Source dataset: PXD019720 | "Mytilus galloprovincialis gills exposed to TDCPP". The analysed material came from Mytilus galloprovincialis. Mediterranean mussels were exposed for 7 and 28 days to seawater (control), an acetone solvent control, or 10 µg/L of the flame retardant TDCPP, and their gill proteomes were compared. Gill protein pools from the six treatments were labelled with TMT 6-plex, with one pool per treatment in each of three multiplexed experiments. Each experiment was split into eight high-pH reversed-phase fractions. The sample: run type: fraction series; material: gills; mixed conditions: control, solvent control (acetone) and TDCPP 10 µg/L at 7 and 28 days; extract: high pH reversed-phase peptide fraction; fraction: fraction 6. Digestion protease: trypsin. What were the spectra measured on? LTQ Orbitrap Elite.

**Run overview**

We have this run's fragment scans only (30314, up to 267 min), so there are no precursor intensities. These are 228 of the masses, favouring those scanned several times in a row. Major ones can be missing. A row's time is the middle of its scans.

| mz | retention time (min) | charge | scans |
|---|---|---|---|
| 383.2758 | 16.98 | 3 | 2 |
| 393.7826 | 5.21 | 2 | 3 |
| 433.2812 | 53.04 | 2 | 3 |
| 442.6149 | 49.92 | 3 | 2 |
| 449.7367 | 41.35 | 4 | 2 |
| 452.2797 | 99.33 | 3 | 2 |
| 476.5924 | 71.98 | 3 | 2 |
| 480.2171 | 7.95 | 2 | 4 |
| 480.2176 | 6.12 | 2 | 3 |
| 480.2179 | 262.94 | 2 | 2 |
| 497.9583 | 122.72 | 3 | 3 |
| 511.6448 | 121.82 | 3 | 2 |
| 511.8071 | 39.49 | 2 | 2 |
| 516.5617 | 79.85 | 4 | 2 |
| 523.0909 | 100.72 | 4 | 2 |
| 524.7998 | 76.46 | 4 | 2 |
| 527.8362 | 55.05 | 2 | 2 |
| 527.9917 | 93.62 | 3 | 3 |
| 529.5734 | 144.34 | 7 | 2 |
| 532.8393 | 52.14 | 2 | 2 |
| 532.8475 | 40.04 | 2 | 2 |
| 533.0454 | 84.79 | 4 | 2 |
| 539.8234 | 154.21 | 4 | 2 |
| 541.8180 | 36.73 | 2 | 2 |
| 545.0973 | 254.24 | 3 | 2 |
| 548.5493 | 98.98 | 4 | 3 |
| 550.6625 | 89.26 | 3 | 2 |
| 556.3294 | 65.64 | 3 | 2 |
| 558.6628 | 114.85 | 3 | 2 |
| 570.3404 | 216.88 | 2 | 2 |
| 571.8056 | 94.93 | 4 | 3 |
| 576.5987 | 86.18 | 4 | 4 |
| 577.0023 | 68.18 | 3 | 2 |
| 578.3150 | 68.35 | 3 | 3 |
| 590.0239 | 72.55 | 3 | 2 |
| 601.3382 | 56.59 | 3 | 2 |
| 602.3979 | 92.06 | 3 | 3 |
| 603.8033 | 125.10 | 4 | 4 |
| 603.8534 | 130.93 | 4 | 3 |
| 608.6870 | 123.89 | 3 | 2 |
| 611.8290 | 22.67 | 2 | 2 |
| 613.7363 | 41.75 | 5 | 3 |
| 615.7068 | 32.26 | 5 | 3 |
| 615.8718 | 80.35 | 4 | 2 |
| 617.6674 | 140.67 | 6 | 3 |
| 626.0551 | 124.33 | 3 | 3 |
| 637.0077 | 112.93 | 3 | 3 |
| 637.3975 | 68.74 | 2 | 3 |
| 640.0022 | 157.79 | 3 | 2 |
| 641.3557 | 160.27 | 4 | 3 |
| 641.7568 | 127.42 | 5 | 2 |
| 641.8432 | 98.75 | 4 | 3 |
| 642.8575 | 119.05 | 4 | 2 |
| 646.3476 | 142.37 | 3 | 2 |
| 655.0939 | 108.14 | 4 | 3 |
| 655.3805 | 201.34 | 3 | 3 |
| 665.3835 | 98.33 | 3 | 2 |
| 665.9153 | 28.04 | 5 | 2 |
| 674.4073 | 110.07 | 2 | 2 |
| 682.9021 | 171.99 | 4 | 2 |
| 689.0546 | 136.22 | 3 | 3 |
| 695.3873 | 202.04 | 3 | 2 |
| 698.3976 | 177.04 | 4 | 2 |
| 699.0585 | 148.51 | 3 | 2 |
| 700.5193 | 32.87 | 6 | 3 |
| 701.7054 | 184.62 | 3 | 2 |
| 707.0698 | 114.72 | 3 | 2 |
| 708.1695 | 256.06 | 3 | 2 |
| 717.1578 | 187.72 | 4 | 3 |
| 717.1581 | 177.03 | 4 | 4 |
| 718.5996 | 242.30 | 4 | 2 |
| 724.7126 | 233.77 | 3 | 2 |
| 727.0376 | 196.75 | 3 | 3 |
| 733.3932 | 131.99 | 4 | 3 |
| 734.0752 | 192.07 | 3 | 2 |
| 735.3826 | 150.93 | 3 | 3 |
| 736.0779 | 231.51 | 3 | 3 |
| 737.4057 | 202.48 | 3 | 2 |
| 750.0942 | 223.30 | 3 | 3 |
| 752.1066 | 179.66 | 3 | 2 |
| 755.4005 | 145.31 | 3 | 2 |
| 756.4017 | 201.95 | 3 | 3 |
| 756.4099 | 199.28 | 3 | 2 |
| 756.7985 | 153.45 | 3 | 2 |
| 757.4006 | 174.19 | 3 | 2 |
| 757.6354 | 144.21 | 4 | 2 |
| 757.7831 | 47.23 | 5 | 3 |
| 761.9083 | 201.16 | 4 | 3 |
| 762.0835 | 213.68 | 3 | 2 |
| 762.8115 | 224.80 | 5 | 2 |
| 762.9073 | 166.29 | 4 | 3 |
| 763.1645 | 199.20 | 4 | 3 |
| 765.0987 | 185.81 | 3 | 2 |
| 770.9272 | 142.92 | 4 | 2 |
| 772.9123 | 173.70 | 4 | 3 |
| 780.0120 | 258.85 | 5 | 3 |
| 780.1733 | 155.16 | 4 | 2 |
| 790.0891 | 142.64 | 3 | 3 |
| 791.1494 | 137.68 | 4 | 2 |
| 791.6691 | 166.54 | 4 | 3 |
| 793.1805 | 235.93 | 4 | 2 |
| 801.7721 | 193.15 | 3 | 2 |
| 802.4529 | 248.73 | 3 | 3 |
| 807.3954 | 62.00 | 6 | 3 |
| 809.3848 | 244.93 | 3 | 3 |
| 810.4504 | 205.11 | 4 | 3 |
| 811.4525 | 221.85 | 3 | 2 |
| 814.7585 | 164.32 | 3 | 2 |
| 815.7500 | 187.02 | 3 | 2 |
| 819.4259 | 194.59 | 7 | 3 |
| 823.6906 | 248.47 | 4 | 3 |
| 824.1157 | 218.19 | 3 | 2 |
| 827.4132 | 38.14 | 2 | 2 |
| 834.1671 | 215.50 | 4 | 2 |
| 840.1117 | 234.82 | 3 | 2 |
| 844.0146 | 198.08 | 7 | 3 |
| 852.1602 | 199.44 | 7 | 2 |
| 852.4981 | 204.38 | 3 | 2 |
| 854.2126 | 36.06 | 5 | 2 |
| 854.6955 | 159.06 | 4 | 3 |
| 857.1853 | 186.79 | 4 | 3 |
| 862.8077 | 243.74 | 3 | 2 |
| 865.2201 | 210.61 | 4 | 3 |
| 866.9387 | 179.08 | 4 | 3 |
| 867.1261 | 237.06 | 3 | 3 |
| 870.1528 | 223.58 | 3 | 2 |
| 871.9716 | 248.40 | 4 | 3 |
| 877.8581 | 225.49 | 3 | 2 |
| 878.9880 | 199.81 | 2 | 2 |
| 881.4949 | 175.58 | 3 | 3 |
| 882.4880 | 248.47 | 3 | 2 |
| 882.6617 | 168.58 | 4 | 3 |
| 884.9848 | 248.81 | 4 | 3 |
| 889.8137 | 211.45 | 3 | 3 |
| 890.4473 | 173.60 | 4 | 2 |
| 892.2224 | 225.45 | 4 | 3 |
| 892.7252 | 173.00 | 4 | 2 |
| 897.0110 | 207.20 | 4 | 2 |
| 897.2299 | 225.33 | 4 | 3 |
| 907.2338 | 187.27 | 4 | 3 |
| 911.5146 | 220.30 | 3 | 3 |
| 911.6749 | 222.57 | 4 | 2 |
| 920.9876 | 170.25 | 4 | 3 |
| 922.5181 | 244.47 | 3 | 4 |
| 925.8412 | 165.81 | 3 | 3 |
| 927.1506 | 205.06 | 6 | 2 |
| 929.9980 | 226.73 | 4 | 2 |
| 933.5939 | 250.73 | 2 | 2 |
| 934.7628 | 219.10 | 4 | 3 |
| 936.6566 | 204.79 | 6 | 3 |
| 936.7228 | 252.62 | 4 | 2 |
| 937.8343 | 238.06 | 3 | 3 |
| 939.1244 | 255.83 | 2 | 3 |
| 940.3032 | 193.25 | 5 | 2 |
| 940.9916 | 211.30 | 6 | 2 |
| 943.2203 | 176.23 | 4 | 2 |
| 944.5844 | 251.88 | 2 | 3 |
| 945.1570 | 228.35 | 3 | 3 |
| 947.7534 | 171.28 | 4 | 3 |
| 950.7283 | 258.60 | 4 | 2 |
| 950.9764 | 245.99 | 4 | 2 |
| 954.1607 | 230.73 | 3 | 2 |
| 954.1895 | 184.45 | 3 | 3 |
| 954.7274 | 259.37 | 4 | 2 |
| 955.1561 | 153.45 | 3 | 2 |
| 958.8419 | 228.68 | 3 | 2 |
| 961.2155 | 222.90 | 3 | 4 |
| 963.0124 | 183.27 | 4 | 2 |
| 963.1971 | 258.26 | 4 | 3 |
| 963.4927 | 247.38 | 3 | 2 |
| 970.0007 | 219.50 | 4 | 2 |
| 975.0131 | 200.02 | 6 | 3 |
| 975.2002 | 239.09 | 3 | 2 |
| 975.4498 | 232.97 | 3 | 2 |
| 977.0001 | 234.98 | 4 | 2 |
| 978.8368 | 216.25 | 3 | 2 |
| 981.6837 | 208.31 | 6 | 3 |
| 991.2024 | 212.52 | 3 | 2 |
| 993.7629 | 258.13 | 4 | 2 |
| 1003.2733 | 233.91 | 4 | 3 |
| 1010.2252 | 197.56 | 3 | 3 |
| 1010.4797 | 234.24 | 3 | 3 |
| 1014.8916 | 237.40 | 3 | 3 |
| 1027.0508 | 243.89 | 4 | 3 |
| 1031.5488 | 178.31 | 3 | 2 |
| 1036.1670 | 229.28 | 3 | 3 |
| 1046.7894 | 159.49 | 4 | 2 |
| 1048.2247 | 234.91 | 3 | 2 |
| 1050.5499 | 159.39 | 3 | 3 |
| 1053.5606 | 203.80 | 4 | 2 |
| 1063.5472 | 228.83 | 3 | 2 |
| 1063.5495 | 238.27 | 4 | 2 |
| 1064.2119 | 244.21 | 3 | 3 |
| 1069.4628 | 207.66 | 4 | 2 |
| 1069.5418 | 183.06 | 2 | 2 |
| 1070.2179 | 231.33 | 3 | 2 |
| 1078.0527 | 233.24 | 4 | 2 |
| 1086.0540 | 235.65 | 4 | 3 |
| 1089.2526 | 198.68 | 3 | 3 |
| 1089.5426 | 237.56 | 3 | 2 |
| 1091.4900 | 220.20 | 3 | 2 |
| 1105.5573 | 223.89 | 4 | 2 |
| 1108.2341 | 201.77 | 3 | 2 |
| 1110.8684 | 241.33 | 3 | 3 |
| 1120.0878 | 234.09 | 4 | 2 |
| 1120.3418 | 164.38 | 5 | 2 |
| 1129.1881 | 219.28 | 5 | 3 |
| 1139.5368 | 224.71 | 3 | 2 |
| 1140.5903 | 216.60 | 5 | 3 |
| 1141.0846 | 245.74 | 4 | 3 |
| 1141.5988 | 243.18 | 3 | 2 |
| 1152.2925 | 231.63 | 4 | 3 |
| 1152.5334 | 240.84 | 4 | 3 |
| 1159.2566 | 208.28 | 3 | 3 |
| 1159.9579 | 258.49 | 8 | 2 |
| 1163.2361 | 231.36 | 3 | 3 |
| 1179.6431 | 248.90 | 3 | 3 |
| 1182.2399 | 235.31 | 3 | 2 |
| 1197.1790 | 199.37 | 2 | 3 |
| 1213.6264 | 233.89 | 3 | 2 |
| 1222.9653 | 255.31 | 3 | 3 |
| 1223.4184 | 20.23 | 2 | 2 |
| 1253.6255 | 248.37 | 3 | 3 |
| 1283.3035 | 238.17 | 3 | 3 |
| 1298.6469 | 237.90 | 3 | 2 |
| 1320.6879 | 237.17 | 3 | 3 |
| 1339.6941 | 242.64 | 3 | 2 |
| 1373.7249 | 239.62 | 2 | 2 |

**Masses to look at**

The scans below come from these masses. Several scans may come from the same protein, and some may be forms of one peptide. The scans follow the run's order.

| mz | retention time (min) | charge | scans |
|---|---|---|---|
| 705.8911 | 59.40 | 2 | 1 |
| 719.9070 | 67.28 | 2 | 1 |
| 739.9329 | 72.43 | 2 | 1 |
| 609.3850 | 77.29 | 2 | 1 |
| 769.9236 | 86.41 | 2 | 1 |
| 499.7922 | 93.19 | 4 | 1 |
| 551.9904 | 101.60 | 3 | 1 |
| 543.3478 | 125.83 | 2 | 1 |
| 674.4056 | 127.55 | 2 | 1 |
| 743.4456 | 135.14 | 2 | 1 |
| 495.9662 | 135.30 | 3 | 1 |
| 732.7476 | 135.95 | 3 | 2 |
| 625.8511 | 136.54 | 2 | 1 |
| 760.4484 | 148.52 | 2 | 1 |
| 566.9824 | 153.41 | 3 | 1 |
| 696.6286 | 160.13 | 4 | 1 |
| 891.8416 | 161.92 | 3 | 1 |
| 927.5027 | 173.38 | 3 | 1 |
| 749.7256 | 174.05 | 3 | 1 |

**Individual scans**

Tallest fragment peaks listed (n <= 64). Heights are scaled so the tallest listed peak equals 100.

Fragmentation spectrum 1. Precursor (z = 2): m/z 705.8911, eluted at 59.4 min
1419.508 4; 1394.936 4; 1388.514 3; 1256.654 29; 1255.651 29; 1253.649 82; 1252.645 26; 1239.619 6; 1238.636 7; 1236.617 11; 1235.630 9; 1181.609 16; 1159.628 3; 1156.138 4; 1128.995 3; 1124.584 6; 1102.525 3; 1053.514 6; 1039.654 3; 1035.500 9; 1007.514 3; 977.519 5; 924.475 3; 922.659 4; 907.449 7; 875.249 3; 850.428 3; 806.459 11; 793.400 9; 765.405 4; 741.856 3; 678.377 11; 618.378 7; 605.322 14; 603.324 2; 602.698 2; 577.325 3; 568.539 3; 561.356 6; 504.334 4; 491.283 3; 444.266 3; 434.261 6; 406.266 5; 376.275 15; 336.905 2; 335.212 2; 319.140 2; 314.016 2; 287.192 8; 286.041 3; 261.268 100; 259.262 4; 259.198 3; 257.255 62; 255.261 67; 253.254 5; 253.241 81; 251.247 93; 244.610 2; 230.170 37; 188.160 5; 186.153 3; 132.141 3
Marked peaks: 376.28 y1 +K[+229.1629] | 504.33 y2 +Q | 561.36 y3 +G | 618.38 y4 +G | 806.46 y6 +TS | 977.52 y8 +GN | 1124.58 y9 +F | 287.19 b1 +[+229.1629]-G | 434.26 b2 +F | 491.28 b3 +G | 605.32 b4 +N | 793.40 b6 +TS | 850.43 b7 +G | 907.45 b8 +G | 1035.50 b9 +Q | 259.20 a1 | 406.27 a2 | 765.41 a6 | 1007.51 a9 | 230.17 cleaved tag
Proposed sequence: [+229.1629]-GFGNTSGGQK[+229.1629], 0.90

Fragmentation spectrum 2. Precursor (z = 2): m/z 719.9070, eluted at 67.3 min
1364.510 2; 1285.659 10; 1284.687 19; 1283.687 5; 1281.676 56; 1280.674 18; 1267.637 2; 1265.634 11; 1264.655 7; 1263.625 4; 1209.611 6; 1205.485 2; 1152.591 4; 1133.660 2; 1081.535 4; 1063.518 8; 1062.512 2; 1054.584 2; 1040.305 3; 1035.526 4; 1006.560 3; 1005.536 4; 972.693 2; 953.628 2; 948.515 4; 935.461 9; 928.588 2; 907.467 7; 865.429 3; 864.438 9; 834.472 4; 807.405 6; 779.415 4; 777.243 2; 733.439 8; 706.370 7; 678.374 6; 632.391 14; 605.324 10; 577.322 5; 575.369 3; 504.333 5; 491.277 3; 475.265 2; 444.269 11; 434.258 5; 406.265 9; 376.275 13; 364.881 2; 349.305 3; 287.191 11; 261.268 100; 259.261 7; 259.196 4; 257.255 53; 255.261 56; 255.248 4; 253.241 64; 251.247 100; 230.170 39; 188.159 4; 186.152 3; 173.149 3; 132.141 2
Marked peaks: 376.28 y1 +K[+229.1629] | 504.33 y2 +Q | 575.37 y3 +A | 632.39 y4 +G | 733.44 y5 +T | 834.47 y6 +T | 948.52 y7 +N | 1005.54 y8 +G | 287.19 b1 +[+229.1629]-G | 434.26 b2 +F | 491.28 b3 +G | 605.32 b4 +N | 706.37 b5 +T | 807.41 b6 +T | 864.44 b7 +G | 935.46 b8 +A | 1063.52 b9 +Q | 259.20 a1 | 406.27 a2 | 678.37 a5 | 230.17 cleaved tag
Proposed sequence: [+229.1629]-GFGNTTGAQK[+229.1629], 0.99

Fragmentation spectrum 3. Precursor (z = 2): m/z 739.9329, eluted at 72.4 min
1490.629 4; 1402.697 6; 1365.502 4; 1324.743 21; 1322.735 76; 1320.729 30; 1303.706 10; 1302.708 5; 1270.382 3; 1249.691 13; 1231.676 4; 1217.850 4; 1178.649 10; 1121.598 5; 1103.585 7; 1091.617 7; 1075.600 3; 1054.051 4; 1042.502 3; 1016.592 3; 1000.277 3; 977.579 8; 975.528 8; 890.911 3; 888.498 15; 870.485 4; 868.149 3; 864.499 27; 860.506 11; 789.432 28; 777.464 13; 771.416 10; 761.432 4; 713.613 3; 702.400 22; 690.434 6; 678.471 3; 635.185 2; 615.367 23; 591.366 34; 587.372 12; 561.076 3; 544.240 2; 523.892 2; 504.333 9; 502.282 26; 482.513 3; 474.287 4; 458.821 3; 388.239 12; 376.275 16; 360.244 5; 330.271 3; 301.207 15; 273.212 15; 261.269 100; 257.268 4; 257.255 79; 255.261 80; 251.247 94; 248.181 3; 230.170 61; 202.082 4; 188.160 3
Marked peaks: 376.28 y1 +K[+229.1629] | 504.33 y2 +Q | 591.37 y3 +S | 690.43 y4 +V | 777.46 y5 +S | 864.50 y6 +S | 977.58 y7 +L | 1091.62 y8 +N | 1178.65 y9 +S | 301.21 b1 +[+229.1629]-A | 388.24 b2 +S | 502.28 b3 +N | 615.37 b4 +L | 702.40 b5 +S | 789.43 b6 +S | 888.50 b7 +V | 975.53 b8 +S | 1103.59 b9 +Q | 771.42 b6-H2O | 870.49 b7-H2O | 273.21 a1 | 360.24 a2 | 474.29 a3 | 587.37 a4 | 761.43 a6 | 860.51 a7 | 1075.60 a9 | 230.17 cleaved tag
Proposed sequence: [+229.1629]-ASNLSSVSQK[+229.1629], 0.99

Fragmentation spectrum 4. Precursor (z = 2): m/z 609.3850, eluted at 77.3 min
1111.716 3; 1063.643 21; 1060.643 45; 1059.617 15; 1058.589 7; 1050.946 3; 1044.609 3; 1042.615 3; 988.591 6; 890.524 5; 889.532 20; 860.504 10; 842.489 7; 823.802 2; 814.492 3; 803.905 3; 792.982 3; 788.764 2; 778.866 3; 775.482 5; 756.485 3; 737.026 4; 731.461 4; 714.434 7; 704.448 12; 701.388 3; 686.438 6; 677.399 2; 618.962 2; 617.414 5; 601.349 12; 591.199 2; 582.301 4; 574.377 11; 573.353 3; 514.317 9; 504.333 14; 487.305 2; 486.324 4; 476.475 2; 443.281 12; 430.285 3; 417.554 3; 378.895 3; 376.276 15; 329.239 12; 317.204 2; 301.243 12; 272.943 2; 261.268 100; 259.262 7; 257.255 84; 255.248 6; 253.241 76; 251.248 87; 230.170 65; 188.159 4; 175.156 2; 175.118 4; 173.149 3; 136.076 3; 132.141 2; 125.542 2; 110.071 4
Marked peaks: 376.28 y1 +K[+229.1629] | 504.33 y2 +Q | 617.41 y3 +L | 704.45 y4 +S | 775.48 y5 +A | 889.53 y6 +N | 329.24 b1 +[+229.1629]-V | 443.28 b2 +N | 514.32 b3 +A | 601.35 b4 +S | 714.43 b5 +L | 842.49 b6 +Q | 487.31 y2-NH3 | 686.44 y4-H2O | 301.24 a1 | 486.32 a3 | 573.35 a4 | 814.49 a6 | 230.17 cleaved tag
Proposed sequence: [+229.1629]-VNASLQK[+229.1629], 0.99

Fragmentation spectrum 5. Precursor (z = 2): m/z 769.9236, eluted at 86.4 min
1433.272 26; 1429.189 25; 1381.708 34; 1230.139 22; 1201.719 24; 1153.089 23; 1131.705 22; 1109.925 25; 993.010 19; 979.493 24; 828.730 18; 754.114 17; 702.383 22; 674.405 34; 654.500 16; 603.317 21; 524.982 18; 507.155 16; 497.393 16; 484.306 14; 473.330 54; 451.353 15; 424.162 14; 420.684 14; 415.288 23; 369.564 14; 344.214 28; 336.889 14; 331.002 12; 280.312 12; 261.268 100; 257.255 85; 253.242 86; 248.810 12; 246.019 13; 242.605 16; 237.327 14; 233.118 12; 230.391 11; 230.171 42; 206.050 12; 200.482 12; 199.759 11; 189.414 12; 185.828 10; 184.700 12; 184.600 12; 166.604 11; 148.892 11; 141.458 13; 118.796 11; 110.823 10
Marked peaks: 473.33 y2 +PK[+229.1629] | 674.41 y5 +GGS | 344.21 b1 +[+229.1629]-N | 603.32 b3 +VC[+57.0215] | 702.38 b4 +V | 979.49 b7 +YGG | 415.29 a2 | 230.17 cleaved tag
Proposed sequence: [+229.1629]-NVC[+57.0215]VYGGSPK[+229.1629], 0.99

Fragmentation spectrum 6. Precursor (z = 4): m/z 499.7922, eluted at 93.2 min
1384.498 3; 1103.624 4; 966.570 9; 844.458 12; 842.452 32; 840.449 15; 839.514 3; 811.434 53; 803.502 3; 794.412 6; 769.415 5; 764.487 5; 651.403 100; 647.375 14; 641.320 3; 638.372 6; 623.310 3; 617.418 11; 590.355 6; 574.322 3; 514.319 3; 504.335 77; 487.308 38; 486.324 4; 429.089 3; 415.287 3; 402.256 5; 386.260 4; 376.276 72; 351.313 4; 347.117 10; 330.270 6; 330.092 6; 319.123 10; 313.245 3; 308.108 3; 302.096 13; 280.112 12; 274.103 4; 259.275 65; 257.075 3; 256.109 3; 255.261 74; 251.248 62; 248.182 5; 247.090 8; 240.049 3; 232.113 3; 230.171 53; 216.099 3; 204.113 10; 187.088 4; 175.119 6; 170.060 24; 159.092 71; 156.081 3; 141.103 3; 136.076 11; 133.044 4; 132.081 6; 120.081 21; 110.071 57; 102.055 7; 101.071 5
Marked peaks: 376.28 y1 +K[+229.1629] | 504.34 y2 +Q | 617.42 y3 +I | 764.49 y4 +F | 803.50 b3 +[+229.1629]-TK[+229.1629]D | 402.26 b3++ | 966.57 b4 +Y | 1103.62 b5 +H | 486.32 y2-H2O | 487.31 y2-NH3 | 101.07 immonium Q | 102.06 immonium E | 110.07 immonium H | 120.08 immonium F | 136.08 immonium Y | 230.17 cleaved tag
Proposed sequence: [+229.1629]-TK[+229.1629]DYHEFIQK[+229.1629], 0.99

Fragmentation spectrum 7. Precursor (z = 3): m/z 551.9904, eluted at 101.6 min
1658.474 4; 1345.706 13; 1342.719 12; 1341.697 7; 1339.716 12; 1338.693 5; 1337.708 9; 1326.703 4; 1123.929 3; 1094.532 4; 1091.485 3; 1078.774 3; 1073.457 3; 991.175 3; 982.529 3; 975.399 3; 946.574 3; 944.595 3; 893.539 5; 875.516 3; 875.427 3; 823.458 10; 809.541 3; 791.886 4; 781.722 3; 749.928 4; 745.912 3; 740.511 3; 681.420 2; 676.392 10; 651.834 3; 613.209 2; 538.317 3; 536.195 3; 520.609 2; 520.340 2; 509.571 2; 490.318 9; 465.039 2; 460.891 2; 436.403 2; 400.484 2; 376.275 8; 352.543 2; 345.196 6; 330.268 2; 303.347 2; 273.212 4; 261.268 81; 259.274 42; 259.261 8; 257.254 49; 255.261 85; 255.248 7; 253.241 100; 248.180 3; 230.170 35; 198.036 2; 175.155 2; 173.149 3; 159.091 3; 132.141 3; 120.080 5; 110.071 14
Marked peaks: 376.28 y1 +K[+229.1629] | 490.32 y2 +N | 676.39 y3 +W | 823.46 y4 +F | 345.20 b1 +[+229.1629]-D | 120.08 immonium F | 159.09 immonium W | 230.17 cleaved tag
Proposed sequence: [+229.1629]-DK[+229.1629]EFWNK[+229.1629], 0.90

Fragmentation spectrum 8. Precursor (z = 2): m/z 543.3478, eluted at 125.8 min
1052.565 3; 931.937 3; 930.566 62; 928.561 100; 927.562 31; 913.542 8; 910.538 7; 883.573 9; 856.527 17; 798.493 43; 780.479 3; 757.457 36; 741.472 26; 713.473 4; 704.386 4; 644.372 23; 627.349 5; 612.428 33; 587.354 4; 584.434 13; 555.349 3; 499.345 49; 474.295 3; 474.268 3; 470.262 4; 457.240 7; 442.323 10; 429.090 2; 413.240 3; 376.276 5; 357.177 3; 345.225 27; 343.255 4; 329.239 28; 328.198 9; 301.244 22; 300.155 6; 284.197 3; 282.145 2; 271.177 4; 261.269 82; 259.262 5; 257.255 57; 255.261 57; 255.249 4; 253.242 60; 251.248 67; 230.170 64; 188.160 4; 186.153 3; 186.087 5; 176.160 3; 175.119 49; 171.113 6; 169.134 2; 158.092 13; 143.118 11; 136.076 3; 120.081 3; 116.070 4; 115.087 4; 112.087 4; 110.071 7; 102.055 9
Marked peaks: 175.12 y1 +R | 345.23 y3 +GL | 474.27 y4 +E | 587.35 y5 +I | 644.37 y6 +G | 757.46 y7 +L | 329.24 b1 +[+229.1629]-V | 442.32 b2 +L | 499.35 b3 +G | 612.43 b4 +I | 741.47 b5 +E | 798.49 b6 +G | 158.09 y1-NH3 | 271.18 y2-NH3 | 328.20 y3-NH3 | 457.24 y4-NH3 | 627.35 y6-NH3 | 780.48 b6-H2O | 301.24 a1 | 584.43 a4 | 713.47 a5 | 282.15 int GIE-H2O | 284.20 int LGI | 300.16 int GIE | 357.18 int GIEG | 413.24 int LGIE | 102.06 immonium E | 112.09 immonium R-NH3 | 230.17 cleaved tag
Proposed sequence: [+229.1629]-VLGIEGLR, 0.99

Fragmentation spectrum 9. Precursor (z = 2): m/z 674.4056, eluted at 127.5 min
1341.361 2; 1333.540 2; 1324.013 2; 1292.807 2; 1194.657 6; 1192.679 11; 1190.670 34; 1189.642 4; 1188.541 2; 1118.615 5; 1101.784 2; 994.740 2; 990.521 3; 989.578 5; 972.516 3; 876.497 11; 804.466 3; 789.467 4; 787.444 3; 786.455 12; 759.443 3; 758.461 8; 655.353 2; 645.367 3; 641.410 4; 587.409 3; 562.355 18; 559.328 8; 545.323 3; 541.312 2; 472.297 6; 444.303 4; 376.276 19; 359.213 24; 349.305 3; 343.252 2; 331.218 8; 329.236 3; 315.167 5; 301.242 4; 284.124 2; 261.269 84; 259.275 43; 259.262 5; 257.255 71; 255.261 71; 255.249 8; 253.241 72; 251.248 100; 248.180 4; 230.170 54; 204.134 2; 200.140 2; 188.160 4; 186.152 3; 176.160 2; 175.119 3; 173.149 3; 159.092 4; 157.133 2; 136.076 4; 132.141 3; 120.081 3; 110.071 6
Marked peaks: 376.28 y1 +K[+229.1629] | 562.36 y2 +W | 359.21 b1 +[+229.1629]-E | 472.30 b2 +I | 559.33 b3 +S | 786.46 b5 +NI | 545.32 y2-NH3 | 541.31 b3-H2O | 331.22 a1 | 444.30 a2 | 758.46 a5 | 159.09 immonium W | 230.17 cleaved tag
Proposed sequence: [+229.1629]-EISNIWK[+229.1629], 0.90

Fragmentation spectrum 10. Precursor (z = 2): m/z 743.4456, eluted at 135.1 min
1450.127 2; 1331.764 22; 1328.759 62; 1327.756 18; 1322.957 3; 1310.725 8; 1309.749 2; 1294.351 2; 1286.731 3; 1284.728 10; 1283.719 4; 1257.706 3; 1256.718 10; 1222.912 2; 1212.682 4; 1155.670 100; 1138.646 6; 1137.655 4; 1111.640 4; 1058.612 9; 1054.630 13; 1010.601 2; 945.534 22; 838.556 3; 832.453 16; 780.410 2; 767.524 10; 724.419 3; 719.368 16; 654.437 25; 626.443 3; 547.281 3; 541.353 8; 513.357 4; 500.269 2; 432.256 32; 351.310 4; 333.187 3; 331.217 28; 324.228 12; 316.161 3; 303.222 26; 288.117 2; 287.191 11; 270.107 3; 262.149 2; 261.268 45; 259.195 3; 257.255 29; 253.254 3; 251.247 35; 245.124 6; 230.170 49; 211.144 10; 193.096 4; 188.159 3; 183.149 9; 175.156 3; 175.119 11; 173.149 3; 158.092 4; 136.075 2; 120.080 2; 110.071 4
Marked peaks: 175.12 y1 +R | 262.15 y2 +S | 333.19 y3 +A | 432.26 y4 +V | 547.28 y5 +D | 719.37 y7 +AT | 832.45 y8 +I | 945.53 y9 +L | 1058.61 y10 +I | 1155.67 y11 +P | 331.22 b1 +[+229.1629]-T | 541.35 b3 +PI | 654.44 b4 +L | 767.52 b5 +I | 838.56 b6 +A | 1054.63 b8 +TD | 158.09 y1-NH3 | 245.12 y2-NH3 | 316.16 y3-NH3 | 1137.66 y11-H2O | 1138.65 y11-NH3 | 303.22 a1 | 513.36 a3 | 626.44 a4 | 183.15 int PI-CO | 211.14 int PI | 270.11 int ATD-H2O | 288.12 int ATD | 324.23 int PIL | 230.17 cleaved tag
Proposed sequence: [+229.1629]-TPILIATDVASR, 0.99

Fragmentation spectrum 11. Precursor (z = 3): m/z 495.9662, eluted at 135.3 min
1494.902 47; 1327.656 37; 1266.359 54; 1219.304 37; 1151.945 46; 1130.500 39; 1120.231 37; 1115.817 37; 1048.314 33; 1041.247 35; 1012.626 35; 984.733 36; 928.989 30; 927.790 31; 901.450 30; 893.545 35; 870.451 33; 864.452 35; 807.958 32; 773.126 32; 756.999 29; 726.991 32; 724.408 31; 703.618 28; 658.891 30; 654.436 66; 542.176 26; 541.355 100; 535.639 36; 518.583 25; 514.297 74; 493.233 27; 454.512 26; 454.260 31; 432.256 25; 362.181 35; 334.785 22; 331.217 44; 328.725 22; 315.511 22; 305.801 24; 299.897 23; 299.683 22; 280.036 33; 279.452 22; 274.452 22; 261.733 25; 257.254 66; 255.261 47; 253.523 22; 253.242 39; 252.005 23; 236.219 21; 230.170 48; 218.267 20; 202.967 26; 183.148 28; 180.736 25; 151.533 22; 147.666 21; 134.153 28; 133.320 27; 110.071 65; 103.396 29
Same neutral mass as scan 10, at another charge and at about the same time. Recurring here: scan 10's b1, b3, b4 and y4.
Marked peaks: 432.26 y4 | 331.22 b1 +[+229.1629]-T | 541.36 b3 +PI | 654.44 b4 +L | 230.17 cleaved tag
Proposed sequence: [+229.1629]-TPILIATDVASR, 0.90

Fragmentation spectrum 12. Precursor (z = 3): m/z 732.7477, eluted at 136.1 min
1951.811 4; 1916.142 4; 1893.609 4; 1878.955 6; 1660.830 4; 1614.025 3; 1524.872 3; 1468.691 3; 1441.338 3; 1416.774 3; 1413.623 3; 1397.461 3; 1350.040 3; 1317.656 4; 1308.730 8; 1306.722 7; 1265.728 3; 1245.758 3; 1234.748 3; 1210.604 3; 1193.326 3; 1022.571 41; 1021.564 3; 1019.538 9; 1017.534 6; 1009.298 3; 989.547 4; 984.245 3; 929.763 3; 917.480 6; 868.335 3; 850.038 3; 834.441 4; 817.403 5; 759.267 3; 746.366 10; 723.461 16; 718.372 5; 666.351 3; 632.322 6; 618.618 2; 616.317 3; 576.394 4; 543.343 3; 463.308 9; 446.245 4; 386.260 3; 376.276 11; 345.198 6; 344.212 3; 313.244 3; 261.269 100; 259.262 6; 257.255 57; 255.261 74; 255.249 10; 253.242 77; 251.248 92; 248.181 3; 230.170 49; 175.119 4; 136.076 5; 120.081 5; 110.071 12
Marked peaks: 376.28 y1 +K[+229.1629] | 463.31 y2 +S | 576.39 y3 +L | 723.46 y4 +F | 1022.57 y7 +PSD | 345.20 b1 +[+229.1629]-D | 446.25 b2 +T | 632.32 b3 +W | 746.37 b4 +N | 817.40 b5 +A | 718.37 a4 | 120.08 immonium F | 230.17 cleaved tag
Proposed sequence: [+229.1629]-DTWNAK[+229.1629]PSDFLSK[+229.1629], 0.99

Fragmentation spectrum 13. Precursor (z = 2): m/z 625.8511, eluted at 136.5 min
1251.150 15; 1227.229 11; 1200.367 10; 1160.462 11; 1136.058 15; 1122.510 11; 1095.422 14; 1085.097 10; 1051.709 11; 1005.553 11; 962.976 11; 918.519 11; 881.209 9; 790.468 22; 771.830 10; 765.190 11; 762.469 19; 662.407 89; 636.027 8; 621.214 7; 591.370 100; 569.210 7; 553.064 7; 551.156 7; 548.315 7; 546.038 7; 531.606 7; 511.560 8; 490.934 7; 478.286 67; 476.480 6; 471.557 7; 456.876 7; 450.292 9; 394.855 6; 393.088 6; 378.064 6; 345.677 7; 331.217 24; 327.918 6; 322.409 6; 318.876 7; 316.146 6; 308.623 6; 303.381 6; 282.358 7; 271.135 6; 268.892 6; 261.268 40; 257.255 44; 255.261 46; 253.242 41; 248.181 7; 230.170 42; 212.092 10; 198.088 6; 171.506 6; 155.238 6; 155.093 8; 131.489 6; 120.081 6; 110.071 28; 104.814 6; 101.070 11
Marked peaks: 331.22 b1 +[+229.1629]-T | 478.29 b2 +F | 591.37 b3 +L | 662.41 b4 +A | 790.47 b5 +Q | 918.52 b6 +Q | 1005.55 b7 +S | 316.15 y3-NH3 | 450.29 a2 | 762.47 a5 | 101.07 immonium Q | 120.08 immonium F | 230.17 cleaved tag
Proposed sequence: [+229.1629]-TFLAQQSNI, 0.99

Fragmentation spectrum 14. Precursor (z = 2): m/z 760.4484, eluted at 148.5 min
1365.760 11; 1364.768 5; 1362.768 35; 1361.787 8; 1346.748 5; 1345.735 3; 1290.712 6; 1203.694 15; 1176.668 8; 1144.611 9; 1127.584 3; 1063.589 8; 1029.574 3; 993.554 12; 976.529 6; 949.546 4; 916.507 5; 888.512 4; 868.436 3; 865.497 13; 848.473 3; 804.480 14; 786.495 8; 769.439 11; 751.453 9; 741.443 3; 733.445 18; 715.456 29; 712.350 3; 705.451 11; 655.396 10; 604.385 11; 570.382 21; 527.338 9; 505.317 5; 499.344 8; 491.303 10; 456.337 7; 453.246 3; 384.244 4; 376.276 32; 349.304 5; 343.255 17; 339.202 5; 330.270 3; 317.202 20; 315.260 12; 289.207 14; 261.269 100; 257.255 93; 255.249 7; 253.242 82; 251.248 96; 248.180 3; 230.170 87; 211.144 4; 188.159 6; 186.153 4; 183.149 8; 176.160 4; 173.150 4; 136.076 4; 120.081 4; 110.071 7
Marked peaks: 376.28 y1 +K[+229.1629] | 491.30 y2 +D | 604.39 y3 +L | 751.45 y4 +F | 865.50 y5 +N | 993.55 y6 +Q | 1203.69 y8 +PI | 317.20 b1 +[+229.1629]-S | 527.34 b3 +PI | 655.40 b4 +Q | 769.44 b5 +N | 916.51 b6 +F | 1144.61 b8 +LD | 733.45 y4-H2O | 848.47 y5-NH3 | 976.53 y6-NH3 | 1127.58 b8-NH3 | 289.21 a1 | 499.34 a3 | 741.44 a5 | 888.51 a6 | 339.20 int PIQ | 453.25 int PIQN | 120.08 immonium F | 230.17 cleaved tag
Proposed sequence: [+229.1629]-SPIQNFLDK[+229.1629], 0.99

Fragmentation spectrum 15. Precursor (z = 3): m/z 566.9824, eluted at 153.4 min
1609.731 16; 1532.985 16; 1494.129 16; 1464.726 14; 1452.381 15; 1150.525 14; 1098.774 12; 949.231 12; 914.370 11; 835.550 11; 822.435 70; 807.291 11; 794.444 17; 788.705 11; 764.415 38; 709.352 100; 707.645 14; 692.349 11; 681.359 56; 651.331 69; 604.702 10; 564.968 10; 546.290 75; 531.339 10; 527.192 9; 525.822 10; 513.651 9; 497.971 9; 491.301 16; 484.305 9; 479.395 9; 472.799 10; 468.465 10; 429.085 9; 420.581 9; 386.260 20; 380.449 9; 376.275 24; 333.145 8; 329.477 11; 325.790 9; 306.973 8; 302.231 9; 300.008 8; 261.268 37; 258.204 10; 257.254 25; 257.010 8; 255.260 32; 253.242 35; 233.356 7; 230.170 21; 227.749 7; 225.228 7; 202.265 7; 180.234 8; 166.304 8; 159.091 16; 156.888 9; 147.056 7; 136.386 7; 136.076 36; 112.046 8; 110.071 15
Marked peaks: 376.28 y1 +K[+229.1629] | 491.30 y2 +D | 651.33 y3 +C[+57.0215] | 764.42 y4 +L | 386.26 b2 +[+229.1629]-GV | 546.29 b3 +C[+57.0215] | 709.35 b4 +Y | 822.44 b5 +L | 681.36 a4 | 794.44 a5 | 136.08 immonium Y | 230.17 cleaved tag
Proposed sequence: [+229.1629]-GVC[+57.0215]YLILC[+57.0215]DK[+229.1629], 0.99

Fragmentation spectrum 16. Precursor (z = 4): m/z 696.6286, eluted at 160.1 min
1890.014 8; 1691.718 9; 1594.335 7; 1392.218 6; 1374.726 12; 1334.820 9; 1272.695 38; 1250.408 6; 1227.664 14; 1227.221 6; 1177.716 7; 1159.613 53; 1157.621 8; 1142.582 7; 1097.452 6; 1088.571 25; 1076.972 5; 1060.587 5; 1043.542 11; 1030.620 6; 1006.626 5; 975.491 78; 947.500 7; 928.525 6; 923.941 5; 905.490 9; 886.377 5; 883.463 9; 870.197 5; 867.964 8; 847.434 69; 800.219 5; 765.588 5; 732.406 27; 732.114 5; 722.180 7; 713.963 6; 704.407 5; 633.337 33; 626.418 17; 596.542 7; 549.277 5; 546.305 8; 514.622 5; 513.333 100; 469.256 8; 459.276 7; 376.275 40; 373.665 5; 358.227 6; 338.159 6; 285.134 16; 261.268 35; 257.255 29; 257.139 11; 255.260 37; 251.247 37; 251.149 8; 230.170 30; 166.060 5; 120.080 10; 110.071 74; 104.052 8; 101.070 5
Marked peaks: 376.28 y1 +K[+229.1629] | 513.33 y2 +H | 626.42 y3 +I | 928.53 y6 +GNM | 1043.54 y7 +D | 1227.66 y9 +AL | 1374.73 y10 +F | 358.23 b1 +[+229.1629]-Q | 459.28 b2 +T | 546.31 b3 +S | 633.34 b4 +S | 732.41 b5 +V | 847.43 b6 +D | 975.49 b7 +Q | 1088.57 b8 +L | 1159.61 b9 +A | 1272.70 b10 +I | 1142.58 b9-NH3 | 704.41 a5 | 947.50 a7 | 251.15 int IH | 257.14 int HF-CO | 285.13 int HF | 469.26 int AIHF | 101.07 immonium Q | 104.05 immonium M | 110.07 immonium H | 120.08 immonium F | 230.17 cleaved tag
Proposed sequence: [+229.1629]-QTSSVDQLAIHFALDGNMIHK[+229.1629], 0.99

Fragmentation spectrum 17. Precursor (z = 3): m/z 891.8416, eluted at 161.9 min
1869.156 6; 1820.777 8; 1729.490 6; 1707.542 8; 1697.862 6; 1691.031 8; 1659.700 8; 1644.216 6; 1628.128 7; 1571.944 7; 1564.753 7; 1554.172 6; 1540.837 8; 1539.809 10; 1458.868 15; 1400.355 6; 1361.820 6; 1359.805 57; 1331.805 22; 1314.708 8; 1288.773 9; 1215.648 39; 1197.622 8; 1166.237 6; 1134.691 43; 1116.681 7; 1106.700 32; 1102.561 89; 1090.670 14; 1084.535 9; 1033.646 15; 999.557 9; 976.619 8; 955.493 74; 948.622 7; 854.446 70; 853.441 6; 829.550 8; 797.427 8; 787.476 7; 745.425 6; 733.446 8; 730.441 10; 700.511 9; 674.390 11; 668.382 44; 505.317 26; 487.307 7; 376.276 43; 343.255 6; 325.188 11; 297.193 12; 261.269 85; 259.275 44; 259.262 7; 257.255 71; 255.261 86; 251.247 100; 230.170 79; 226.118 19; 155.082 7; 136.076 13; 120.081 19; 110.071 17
Marked peaks: 376.28 y1 +K[+229.1629] | 505.32 y2 +E | 668.38 y3 +Y | 797.43 y4 +E | 854.45 y5 +G | 955.49 y6 +T | 1102.56 y7 +F | 1215.65 y8 +L | 1314.71 y9 +V | 1539.81 y12 +PGA | 343.26 b1 +[+229.1629]-I | 700.51 b2 +K[+229.1629] | 829.55 b3 +E | 976.62 b4 +F | 1033.65 b5 +G | 1134.69 b6 +T | 1288.77 b8 +PG | 1359.81 b9 +A | 1458.87 b10 +V | 1571.94 b11 +L | 487.31 y2-H2O | 1084.54 y7-H2O | 1197.62 y8-H2O | 1116.68 b6-H2O | 948.62 a4 | 1106.70 a6 | 1331.81 a9 | 155.08 int PG | 226.12 int PGA | 325.19 int PGAV | 120.08 immonium F | 136.08 immonium Y | 230.17 cleaved tag
Proposed sequence: [+229.1629]-IK[+229.1629]EFGTPGAVLFTGEYEK[+229.1629], 0.99

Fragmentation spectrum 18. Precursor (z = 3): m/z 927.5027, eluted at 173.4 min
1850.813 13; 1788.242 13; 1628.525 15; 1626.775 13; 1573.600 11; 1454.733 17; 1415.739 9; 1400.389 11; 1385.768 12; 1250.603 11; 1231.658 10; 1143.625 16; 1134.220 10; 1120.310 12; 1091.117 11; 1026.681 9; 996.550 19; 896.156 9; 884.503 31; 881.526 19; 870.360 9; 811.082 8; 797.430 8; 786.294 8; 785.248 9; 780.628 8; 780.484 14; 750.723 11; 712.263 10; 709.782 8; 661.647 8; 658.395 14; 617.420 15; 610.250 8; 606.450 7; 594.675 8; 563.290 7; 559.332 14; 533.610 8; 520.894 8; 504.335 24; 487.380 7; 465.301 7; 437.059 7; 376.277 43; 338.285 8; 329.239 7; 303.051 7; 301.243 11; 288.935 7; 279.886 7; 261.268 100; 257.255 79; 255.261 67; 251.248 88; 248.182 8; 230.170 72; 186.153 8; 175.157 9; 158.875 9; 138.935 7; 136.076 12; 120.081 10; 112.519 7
Marked peaks: 376.28 y1 +K[+229.1629] | 504.34 y2 +Q | 617.42 y3 +I | 780.48 y4 +Y | 881.53 y5 +T | 996.55 y6 +D | 1143.63 y7 +F | 1385.77 y9 +IE | 329.24 b1 +[+229.1629]-V | 559.33 b3 +ET | 658.40 b4 +V | 884.50 b6-NH3 | 1231.66 b9-NH3 | 301.24 a1 | 120.08 immonium F | 136.08 immonium Y | 230.17 cleaved tag
Proposed sequence: [+229.1629]-VETVSRPYSFIEFDTYIQK[+229.1629], 0.99

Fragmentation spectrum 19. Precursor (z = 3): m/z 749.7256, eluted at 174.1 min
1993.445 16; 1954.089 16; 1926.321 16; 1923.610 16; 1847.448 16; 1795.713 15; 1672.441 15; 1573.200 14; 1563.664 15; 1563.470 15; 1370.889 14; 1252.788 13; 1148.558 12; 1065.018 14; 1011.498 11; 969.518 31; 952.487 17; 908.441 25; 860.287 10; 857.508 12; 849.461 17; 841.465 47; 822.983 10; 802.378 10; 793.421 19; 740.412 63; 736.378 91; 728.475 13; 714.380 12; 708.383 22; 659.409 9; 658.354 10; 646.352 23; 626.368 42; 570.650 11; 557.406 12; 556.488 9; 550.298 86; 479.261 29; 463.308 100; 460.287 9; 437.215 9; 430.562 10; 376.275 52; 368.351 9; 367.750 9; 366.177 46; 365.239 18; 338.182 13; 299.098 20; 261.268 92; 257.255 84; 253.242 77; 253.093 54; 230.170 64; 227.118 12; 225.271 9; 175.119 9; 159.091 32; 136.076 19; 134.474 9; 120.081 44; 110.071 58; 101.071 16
Marked peaks: 376.28 y1 +K[+229.1629] | 463.31 y2 +S | 626.37 y3 +Y | 740.41 y4 +N | 841.47 y5 +T | 969.52 y6 +Q | 253.09 b2 +HD | 366.18 b3 +I | 479.26 b4 +L | 550.30 b5 +A | 736.38 b6 +W | 849.46 b7 +L | 952.49 y6-NH3 | 338.18 a3 | 708.38 a6 | 101.07 immonium Q | 110.07 immonium H | 136.08 immonium Y | 159.09 immonium W | 230.17 cleaved tag
Proposed sequence: HDILAWLNDSIQTNYSK[+229.1629], 0.99

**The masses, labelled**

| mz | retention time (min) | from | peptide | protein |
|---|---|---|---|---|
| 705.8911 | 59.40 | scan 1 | [+229.1629]-GFGNTSGGQK[+229.1629] | RNA helicase (A0A8B6EXN2) |
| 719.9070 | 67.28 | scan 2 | [+229.1629]-GFGNTTGAQK[+229.1629] | RNA helicase (A0A8B6EXN2) |
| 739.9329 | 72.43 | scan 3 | [+229.1629]-ASNLSSVSQK[+229.1629] | Vesicle-trafficking protein SEC22b (A0A8B6CZA2) |
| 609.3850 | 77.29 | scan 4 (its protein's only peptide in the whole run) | [+229.1629]-VNASLQK[+229.1629] | Cytoplasmic FMR1-interacting protein (A0A8B6F6V8) (rests on one peptide) |
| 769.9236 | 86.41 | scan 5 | [+229.1629]-NVC[+57.0215]VYGGSPK[+229.1629] | RNA helicase (A0A8B6EXN2) |
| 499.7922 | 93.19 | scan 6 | [+229.1629]-TK[+229.1629]DYHEFIQK[+229.1629] | Uncharacterized protein (A0A8B6DE94) |
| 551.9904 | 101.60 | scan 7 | [+229.1629]-DK[+229.1629]EFWNK[+229.1629] | Uncharacterized protein (A0A8B6DE94) |
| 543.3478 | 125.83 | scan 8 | [+229.1629]-VLGIEGLR | Choline dehydrogenase (A0A8B6FLW8) |
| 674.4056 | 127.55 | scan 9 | [+229.1629]-EISNIWK[+229.1629] | NADH dehydrogenase [ubiquinone] 1 alpha subcomplex subunit 6 (A0A8B6BYB8) |
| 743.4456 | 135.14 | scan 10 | [+229.1629]-TPILIATDVASR | RNA helicase (A0A8B6EXN2) |
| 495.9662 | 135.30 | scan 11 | [+229.1629]-TPILIATDVASR | RNA helicase (A0A8B6EXN2) |
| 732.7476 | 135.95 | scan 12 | [+229.1629]-DTWNAK[+229.1629]PSDFLSK[+229.1629] | NADH dehydrogenase [ubiquinone] 1 alpha subcomplex subunit 6 (A0A8B6BYB8) |
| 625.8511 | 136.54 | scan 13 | [+229.1629]-TFLAQQSNI | Transcription and mRNA export factor ENY2 (A0A8B6C6N7) |
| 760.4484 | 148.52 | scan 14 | [+229.1629]-SPIQNFLDK[+229.1629] | Methylmalonyl-CoA epimerase, mitochondrial (A0A8B6GJD7) |
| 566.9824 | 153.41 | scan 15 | [+229.1629]-GVC[+57.0215]YLILC[+57.0215]DK[+229.1629] | Vesicle-trafficking protein SEC22b (A0A8B6CZA2) |
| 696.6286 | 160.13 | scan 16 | [+229.1629]-QTSSVDQLAIHFALDGNMIHK[+229.1629] | Dynein intermediate chain 1, axonemal (A0A8B6GJK9) |
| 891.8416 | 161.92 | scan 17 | [+229.1629]-IK[+229.1629]EFGTPGAVLFTGEYEK[+229.1629] | Uncharacterized protein (A0A8B6DE94) |
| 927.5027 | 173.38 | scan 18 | [+229.1629]-VETVSRPYSFIEFDTYIQK[+229.1629] | Vesicle-trafficking protein SEC22b (A0A8B6CZA2) |
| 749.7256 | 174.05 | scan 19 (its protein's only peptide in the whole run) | HDILAWLNDSIQTNYSK[+229.1629] | Microtubule-associated protein RP/EB family member 1 (A0A8B6D1I6) (rests on one peptide) |

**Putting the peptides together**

- Scans 1, 2, 5, 10 and 11: 4 peptides of RNA helicase (MGAL_10B000957, A0A8B6EXN2). These scans cover residues 244-253, 438-449 and 630-649 of its 731 residues.
- Scans 3, 15 and 18: 3 peptides of Vesicle-trafficking protein SEC22b (MGAL_10B072626, A0A8B6CZA2). These scans cover residues 70-79, 105-123 and 172-181 of its 217 residues.
- Scans 6, 7 and 17: 3 peptides of Uncharacterized protein (MGAL_10B092277B, A0A8B6DE94). These scans cover residues 11-17, 59-76 and 86-95 of its 234 residues.
- Scans 9 and 12: 2 peptides of NADH dehydrogenase [ubiquinone] 1 alpha subcomplex subunit 6 (MGAL_10B010679, A0A8B6BYB8). These scans cover residues 328-334 and 345-357 of its 363 residues.